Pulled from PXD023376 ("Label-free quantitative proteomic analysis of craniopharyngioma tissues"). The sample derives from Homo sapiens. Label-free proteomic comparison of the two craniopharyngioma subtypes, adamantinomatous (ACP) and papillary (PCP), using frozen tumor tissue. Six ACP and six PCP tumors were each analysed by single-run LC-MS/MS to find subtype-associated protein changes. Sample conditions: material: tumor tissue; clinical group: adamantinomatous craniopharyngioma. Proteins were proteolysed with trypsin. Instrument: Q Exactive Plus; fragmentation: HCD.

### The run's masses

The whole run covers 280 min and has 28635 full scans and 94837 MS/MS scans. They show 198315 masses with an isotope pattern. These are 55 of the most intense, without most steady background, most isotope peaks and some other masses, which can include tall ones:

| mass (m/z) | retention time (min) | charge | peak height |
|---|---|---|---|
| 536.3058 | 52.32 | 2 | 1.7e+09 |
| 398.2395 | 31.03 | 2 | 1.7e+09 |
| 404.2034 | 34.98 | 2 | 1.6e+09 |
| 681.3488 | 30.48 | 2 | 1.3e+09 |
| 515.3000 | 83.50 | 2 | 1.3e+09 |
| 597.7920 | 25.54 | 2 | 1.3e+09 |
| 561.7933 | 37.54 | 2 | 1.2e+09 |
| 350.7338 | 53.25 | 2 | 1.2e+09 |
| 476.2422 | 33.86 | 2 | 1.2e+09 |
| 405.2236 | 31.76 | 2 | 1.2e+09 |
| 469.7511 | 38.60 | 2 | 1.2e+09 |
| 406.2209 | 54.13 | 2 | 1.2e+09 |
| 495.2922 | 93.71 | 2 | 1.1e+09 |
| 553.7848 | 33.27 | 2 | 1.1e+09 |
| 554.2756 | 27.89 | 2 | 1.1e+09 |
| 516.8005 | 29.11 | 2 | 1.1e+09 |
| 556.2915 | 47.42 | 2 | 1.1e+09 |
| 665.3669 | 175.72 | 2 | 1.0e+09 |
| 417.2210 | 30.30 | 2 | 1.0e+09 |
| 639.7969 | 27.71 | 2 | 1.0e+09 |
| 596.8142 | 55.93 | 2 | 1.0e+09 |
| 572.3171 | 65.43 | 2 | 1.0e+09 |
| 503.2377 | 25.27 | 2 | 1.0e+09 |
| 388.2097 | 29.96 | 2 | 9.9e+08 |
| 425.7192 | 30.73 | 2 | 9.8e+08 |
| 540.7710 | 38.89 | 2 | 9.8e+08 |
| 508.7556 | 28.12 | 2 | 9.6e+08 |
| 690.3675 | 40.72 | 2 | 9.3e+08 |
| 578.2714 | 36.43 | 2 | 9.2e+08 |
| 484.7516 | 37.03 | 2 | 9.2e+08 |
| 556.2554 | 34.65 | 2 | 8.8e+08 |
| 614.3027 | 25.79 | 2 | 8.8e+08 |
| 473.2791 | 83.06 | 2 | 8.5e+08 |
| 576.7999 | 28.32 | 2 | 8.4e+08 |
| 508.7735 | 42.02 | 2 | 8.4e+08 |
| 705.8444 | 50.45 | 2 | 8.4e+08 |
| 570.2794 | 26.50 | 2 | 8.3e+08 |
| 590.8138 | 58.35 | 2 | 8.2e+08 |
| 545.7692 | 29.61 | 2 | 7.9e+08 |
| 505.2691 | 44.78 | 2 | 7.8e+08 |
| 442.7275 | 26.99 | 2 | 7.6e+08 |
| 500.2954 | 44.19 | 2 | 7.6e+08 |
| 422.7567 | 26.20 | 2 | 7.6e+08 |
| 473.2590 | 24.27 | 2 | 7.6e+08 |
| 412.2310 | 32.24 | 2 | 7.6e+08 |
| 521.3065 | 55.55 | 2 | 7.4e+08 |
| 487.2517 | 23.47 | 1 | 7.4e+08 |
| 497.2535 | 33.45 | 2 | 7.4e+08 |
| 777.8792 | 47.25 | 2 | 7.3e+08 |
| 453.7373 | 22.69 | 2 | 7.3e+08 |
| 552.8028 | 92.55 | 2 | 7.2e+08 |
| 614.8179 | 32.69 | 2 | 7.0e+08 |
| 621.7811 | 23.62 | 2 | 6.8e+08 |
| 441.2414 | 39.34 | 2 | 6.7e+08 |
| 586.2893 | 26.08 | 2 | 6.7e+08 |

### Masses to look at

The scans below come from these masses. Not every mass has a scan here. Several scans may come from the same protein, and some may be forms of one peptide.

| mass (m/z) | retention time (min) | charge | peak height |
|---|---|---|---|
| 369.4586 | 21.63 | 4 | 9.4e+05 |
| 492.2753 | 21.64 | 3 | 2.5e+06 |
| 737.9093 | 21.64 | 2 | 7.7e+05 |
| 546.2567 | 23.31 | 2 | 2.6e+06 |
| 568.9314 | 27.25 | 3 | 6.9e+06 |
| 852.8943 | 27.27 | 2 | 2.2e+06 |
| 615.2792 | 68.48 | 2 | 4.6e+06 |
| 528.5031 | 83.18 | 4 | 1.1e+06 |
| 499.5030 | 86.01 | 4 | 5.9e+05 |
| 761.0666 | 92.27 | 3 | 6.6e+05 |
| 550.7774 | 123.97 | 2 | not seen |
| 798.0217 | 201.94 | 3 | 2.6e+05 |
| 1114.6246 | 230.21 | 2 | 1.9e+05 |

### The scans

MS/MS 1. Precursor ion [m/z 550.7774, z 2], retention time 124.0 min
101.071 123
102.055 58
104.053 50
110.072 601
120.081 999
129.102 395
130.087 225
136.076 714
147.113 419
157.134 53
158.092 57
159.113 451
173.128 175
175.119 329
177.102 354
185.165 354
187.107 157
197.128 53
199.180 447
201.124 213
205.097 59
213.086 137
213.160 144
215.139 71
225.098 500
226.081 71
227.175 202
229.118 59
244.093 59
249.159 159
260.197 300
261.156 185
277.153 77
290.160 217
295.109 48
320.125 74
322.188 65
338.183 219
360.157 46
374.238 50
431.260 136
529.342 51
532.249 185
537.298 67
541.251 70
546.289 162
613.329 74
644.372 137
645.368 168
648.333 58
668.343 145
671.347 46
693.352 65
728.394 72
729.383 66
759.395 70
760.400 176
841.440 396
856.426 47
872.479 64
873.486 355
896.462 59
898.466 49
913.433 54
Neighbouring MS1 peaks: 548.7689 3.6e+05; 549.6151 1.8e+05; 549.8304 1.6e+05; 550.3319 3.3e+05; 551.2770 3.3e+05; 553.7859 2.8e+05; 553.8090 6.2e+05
Top candidate: GFDLMYIGGK [99%]
Identified fragments:
m/z 147.11: y1
m/z 261.16: y3
m/z 374.24: y4
m/z 537.30: y5
m/z 668.34: y6
m/z 896.46: y8
m/z 205.10: b2
m/z 320.13: b3
m/z 129.10: y1-H2O
m/z 130.09: y1-NH3
m/z 187.11: y2-NH3
m/z 177.10: a2
m/z 360.16: DLM internal
m/z 104.05: imm(M)
m/z 120.08: imm(F)
m/z 136.08: imm(Y)

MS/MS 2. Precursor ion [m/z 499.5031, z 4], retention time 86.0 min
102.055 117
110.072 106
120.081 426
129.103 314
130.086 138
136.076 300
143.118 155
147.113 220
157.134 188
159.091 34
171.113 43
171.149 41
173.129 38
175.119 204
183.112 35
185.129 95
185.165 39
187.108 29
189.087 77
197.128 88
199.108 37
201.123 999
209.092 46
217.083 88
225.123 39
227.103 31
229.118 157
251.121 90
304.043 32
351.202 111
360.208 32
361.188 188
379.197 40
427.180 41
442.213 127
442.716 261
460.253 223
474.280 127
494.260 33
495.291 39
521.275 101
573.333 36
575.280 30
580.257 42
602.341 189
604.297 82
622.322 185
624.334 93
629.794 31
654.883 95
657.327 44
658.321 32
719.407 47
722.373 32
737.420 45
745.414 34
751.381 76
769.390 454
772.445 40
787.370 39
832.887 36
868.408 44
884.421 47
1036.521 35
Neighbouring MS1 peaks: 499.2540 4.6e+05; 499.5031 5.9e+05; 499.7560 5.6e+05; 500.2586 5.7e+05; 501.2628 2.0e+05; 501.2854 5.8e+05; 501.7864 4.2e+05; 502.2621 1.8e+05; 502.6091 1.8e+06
Top candidate: IIGQFGVGFYSAFM(+15.99)VADR selected as M+1 [45%]
Identified fragments:
m/z 175.12: y1
m/z 361.19: y3
m/z 460.25: y4
m/z 884.42: y16(2+)
m/z 442.72: y16(4+)
m/z 772.45: b8
m/z 120.08: imm(F)
m/z 136.08: imm(Y)

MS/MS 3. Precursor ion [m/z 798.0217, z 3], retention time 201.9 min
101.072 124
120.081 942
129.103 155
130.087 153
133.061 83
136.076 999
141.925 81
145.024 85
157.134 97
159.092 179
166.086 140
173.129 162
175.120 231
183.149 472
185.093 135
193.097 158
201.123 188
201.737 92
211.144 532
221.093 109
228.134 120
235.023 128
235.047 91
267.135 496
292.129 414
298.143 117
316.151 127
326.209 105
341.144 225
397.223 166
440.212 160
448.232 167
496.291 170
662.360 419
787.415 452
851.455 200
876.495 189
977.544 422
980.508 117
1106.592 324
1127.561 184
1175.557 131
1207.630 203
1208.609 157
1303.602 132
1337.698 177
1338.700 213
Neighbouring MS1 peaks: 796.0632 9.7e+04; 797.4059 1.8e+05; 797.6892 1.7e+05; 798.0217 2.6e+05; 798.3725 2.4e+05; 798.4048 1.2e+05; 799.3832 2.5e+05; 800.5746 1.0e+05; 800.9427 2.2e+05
Top candidate: unassigned

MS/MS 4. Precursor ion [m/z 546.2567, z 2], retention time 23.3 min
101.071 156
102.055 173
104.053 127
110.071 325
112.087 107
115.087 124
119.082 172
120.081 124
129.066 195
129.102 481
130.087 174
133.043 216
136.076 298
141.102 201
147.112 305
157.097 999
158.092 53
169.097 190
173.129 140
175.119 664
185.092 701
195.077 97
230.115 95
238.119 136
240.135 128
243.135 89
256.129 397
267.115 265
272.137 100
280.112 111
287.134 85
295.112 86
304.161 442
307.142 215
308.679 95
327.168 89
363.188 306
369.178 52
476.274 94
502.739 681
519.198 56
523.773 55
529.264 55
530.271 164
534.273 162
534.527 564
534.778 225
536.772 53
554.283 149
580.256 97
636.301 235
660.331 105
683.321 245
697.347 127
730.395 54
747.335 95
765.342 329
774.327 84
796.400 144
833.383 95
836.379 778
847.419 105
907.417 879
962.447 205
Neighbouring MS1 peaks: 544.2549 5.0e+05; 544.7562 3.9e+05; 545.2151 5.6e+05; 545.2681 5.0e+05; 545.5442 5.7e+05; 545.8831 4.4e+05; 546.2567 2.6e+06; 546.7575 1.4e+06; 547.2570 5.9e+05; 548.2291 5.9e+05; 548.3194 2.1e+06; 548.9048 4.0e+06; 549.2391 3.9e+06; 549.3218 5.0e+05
Top candidate: SPAAEC(+57.02)LSEK [99%]
Identified fragments:
m/z 147.11: y1
m/z 363.19: y3
m/z 476.27: y4
m/z 636.30: y5
m/z 765.34: y6
m/z 836.38: y7
m/z 907.42: y8
m/z 502.74: y9(2+)
m/z 185.09: b2
m/z 256.13: b3
m/z 327.17: b4
m/z 129.10: y1-H2O
m/z 130.09: y1-NH3
m/z 747.34: y6-H2O
m/z 238.12: b3-H2O
m/z 157.10: a2
m/z 141.10: PA-CO internal
m/z 169.10: PA internal
m/z 240.14: PAA internal
m/z 369.18: PAAE internal
m/z 102.06: imm(E)
m/z 133.04: imm(C(cam))

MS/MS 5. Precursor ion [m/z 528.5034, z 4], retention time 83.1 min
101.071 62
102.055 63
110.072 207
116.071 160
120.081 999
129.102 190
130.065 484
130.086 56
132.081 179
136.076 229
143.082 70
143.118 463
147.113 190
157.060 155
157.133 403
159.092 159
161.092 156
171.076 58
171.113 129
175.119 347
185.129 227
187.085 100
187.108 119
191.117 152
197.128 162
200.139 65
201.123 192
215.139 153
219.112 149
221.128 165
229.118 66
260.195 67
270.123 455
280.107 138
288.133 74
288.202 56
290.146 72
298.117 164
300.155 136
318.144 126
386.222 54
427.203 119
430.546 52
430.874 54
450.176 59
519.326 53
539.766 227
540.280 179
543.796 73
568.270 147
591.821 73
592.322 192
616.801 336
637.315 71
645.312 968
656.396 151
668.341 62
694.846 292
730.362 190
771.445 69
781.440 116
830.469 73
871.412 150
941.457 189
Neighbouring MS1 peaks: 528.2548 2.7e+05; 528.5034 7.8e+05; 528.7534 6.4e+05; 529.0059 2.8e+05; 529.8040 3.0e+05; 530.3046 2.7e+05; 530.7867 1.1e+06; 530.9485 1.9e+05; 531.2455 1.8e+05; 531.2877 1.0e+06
Top candidate: EWSTFAVGPGHC(+57.02)LQLHDR selected as M+1 [99%]
Identified fragments:
m/z 175.12: y1
m/z 290.15: y2
m/z 427.20: y3
m/z 540.28: y4
m/z 668.34: y5
m/z 781.44: y6
m/z 941.46: y7
m/z 539.77: y8(2+)
m/z 568.27: y9(2+)
m/z 616.80: y10(2+)
m/z 645.31: y11(2+)
m/z 430.55: y11(3+)
m/z 694.85: y12(2+)
m/z 730.36: y13(2+)
m/z 298.12: b2-H2O
m/z 102.06: a1
m/z 288.13: a2
m/z 143.12: AV-CO internal
m/z 171.11: AV internal
m/z 191.12: FA-CO internal
m/z 219.11: FA internal
m/z 101.07: imm(Q)
m/z 110.07: imm(H)
m/z 120.08: imm(F)
m/z 159.09: imm(W)

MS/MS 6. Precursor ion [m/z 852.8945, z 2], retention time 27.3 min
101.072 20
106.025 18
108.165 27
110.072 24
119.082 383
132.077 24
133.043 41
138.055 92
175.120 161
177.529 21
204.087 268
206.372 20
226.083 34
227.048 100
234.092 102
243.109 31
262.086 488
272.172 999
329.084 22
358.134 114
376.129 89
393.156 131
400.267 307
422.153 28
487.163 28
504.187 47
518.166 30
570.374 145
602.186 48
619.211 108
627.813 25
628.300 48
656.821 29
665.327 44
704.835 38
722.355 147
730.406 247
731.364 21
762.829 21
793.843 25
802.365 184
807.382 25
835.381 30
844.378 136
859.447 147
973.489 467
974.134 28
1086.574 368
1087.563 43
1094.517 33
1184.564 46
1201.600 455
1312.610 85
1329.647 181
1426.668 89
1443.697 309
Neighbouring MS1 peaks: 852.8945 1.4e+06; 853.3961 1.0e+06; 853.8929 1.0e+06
Top candidate: TC(+57.02)NQDLNEC(+57.02)GLKPR [99%]
Identified fragments:
m/z 175.12: y1
m/z 272.17: y2
m/z 400.27: y3
m/z 570.37: y5
m/z 730.41: y6
m/z 859.45: y7
m/z 973.49: y8
m/z 1086.57: y9
m/z 1201.60: y10
m/z 1329.65: y11
m/z 665.33: y11(2+)
m/z 1443.70: y12
m/z 722.36: y12(2+)
m/z 802.37: y13(2+)
m/z 262.09: b2
m/z 376.13: b3
m/z 504.19: b4
m/z 619.21: b5
m/z 1184.56: y10-NH3
m/z 656.82: y11-NH3(2+)
m/z 1426.67: y12-NH3
m/z 487.16: b4-NH3
m/z 602.19: b5-NH3
m/z 234.09: a2
m/z 844.38: precursor-NH3(2+)
m/z 243.11: NQ internal
m/z 358.13: NQD internal
m/z 518.17: C(+57.02)NQD internal
m/z 101.07: imm(Q)
m/z 133.04: imm(C(cam))

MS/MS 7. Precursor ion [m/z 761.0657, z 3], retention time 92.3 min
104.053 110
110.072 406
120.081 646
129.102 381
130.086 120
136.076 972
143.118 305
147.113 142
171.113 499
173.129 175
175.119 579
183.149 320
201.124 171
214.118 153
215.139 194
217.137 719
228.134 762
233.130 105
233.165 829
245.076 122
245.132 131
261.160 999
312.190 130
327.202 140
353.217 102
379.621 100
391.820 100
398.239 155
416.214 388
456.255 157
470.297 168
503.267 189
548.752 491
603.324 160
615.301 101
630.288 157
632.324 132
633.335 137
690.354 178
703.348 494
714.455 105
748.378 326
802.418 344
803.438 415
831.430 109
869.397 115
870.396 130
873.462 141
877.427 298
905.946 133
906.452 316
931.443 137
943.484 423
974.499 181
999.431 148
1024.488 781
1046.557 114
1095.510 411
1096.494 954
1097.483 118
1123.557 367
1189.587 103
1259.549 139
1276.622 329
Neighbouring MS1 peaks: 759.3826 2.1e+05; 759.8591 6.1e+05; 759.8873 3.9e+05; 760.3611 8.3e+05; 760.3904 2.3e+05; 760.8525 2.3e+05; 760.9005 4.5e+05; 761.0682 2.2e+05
Top candidate: KLVEPPPQGC(+57.02)QGSVISFPSPR selected as M+1 [90%]
Identified fragments:
m/z 175.12: y1
m/z 456.26: y4
m/z 603.32: y5
m/z 690.35: y6
m/z 803.44: y7
m/z 1046.56: y10
m/z 905.95: y17(2+)
m/z 470.30: b4
m/z 120.08: imm(F)
m/z 906.45: y17(2+) M+1

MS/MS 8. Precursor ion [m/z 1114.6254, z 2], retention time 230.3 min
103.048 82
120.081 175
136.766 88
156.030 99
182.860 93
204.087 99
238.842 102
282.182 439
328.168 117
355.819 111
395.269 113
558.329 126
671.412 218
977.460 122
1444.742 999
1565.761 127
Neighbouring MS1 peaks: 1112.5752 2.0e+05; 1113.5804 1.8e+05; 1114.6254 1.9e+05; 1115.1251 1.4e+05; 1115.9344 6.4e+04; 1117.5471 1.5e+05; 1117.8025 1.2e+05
Top candidate: IPALLYLPGQQSLLAFAEQR [60%]
Identified fragments:
m/z 1444.74: y13
m/z 282.18: b3
m/z 395.27: b4
m/z 671.41: b6
m/z 558.33: PALLY internal
m/z 120.08: imm(F)

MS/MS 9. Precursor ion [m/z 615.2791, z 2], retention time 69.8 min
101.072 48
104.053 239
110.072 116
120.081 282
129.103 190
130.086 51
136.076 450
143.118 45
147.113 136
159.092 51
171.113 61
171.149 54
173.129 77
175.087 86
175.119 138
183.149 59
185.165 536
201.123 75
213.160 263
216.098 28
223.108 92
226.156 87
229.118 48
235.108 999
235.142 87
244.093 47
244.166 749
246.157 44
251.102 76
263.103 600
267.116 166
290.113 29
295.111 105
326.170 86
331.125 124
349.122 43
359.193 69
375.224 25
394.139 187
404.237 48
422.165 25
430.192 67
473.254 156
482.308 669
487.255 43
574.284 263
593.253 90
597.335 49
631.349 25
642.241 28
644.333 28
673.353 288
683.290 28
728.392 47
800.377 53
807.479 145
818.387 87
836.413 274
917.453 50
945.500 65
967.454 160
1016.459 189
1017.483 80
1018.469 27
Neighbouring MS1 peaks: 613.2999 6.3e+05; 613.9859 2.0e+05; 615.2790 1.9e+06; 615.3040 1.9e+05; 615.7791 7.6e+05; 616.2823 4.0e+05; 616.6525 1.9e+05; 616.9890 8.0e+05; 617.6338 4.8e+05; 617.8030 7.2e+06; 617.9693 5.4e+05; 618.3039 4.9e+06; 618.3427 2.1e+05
Top candidate: DFMYVSQDPK [99%]
Identified fragments:
m/z 147.11: y1
m/z 244.17: y2
m/z 359.19: y3
m/z 487.26: y4
m/z 574.28: y5
m/z 673.35: y6
m/z 836.41: y7
m/z 967.45: y8
m/z 263.10: b2
m/z 394.14: b3
m/z 129.10: y1-H2O
m/z 130.09: y1-NH3
m/z 226.16: y2-H2O
m/z 235.11: a2
m/z 216.10: SQ internal
m/z 244.09: QD internal
m/z 267.12: MY-CO internal
m/z 295.11: MY internal
m/z 331.13: SQD internal
m/z 430.19: VSQD internal
m/z 101.07: imm(Q)
m/z 104.05: imm(M)
m/z 120.08: imm(F)
m/z 136.08: imm(Y)

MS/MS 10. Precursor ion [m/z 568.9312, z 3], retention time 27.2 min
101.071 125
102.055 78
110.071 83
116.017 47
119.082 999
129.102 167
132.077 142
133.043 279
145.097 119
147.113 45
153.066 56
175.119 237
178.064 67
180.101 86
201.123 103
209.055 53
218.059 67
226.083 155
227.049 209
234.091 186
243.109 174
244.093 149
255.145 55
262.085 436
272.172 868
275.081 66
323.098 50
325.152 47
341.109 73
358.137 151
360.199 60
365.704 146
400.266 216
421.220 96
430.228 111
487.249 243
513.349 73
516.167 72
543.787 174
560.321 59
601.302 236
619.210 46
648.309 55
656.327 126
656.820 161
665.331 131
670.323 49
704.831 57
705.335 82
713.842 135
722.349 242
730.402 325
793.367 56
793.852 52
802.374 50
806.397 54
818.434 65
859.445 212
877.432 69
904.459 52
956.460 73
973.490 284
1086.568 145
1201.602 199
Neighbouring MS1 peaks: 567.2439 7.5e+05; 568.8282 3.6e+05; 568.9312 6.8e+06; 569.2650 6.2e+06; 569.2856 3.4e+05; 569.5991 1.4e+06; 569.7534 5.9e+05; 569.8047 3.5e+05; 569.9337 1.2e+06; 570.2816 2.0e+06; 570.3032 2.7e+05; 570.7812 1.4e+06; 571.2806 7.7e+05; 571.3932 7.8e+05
The same neutral mass as scan 6, in a different charge state and at about the same time. Shared peaks include scan 6's y6, y7, y8, y9, y10, y11(2+), y12(2+) and y13(2+).
Top candidate: TC(+57.02)NQDLNEC(+57.02)GLKPR [99%]
Identified fragments:
m/z 175.12: y1
m/z 272.17: y2
m/z 400.27: y3
m/z 513.35: y4
m/z 730.40: y6
m/z 365.70: y6(2+)
m/z 859.45: y7
m/z 430.23: y7(2+)
m/z 973.49: y8
m/z 487.25: y8(2+)
m/z 1086.57: y9
m/z 543.79: y9(2+)
m/z 1201.60: y10
m/z 601.30: y10(2+)
m/z 665.33: y11(2+)
m/z 722.35: y12(2+)
m/z 802.37: y13(2+)
m/z 262.09: b2
m/z 619.21: b5
m/z 255.15: y2-NH3
m/z 421.22: y7-H2O(2+)
m/z 956.46: y8-NH3
m/z 656.33: y11-H2O(2+)
m/z 656.82: y11-NH3(2+)
m/z 713.84: y12-NH3(2+)
m/z 793.37: y13-H2O(2+)
m/z 793.85: y13-NH3(2+)
m/z 234.09: a2
m/z 218.06: C(+57.02)G internal
m/z 243.11: NQ internal
m/z 244.09: QD internal
m/z 275.08: C(+57.02)N internal
m/z 358.14: NQD internal
m/z 101.07: imm(Q)
m/z 102.06: imm(E)
m/z 133.04: imm(C(cam))

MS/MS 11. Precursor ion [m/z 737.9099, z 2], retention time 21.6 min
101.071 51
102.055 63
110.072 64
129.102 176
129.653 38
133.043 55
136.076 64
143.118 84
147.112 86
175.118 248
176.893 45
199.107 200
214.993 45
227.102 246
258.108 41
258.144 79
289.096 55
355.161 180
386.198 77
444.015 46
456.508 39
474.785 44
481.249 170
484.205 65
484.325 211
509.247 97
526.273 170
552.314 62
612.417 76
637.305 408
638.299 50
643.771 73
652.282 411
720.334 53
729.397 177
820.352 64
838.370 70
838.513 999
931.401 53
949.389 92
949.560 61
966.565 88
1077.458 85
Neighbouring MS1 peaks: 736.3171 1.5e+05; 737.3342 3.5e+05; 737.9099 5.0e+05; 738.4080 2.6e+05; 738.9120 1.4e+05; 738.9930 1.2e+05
Top candidate: LGNSHQPEKPLVR [99%]
Identified fragments:
m/z 175.12: y1
m/z 484.33: y4
m/z 612.42: y5
m/z 838.51: y7
m/z 966.57: y8
m/z 552.31: y9(2+)
m/z 509.25: b5
m/z 637.31: b6
m/z 949.56: y8-NH3
m/z 474.79: y8-H2O(2+)
m/z 355.16: b4-NH3
m/z 143.12: a2
m/z 481.25: a5
m/z 729.40: precursor-NH3(2+)
m/z 199.11: PE-CO internal
m/z 227.10: PE internal
m/z 258.14: EK internal
m/z 101.07: imm(Q)
m/z 102.06: imm(E)
m/z 110.07: imm(H)

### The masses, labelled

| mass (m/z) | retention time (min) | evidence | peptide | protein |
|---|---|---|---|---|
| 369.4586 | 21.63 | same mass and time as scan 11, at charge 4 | LGNSHQPEKPLVR | MRE11 |
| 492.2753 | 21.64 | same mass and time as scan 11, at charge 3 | LGNSHQPEKPLVR | MRE11 |
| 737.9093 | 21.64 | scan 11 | LGNSHQPEKPLVR | MRE11 |
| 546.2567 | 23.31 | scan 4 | SPAAEC(+57.02)LSEK | TRAP1 |
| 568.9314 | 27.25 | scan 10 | TC(+57.02)NQDLNEC(+57.02)GLKPR | NPNT |
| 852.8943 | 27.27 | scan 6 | TC(+57.02)NQDLNEC(+57.02)GLKPR | NPNT |
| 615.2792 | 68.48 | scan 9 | DFMYVSQDPK | HADHB |
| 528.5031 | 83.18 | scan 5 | EWSTFAVGPGHC(+57.02)LQLHDR selected as M+1 | NEU2 |
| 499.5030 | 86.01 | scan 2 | IIGQFGVGFYSAFM(+15.99)VADR selected as M+1 (only a guess) | TRAP1, if the peptide is right |
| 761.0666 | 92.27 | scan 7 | KLVEPPPQGC(+57.02)QGSVISFPSPR selected as M+1 | NEU2 |
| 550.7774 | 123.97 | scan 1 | GFDLMYIGGK | NPNT |
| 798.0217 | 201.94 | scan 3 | unlabelled | - |
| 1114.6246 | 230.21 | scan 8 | IPALLYLPGQQSLLAFAEQR (uncertain) | NEU2, if the peptide is right |

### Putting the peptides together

- Scans 1, 6 and 10: 2 peptides of Nephronectin (NPNT, Q6UXI9). These scans cover residues 85-98 and 200-209 of its 565 residues.
- Scans 5 and 7: 2 peptides of Sialidase-2 (NEU2, Q9Y3R4). These scans cover residues 153-170 and 263-283 of its 380 residues. Scan 8 may belong here too.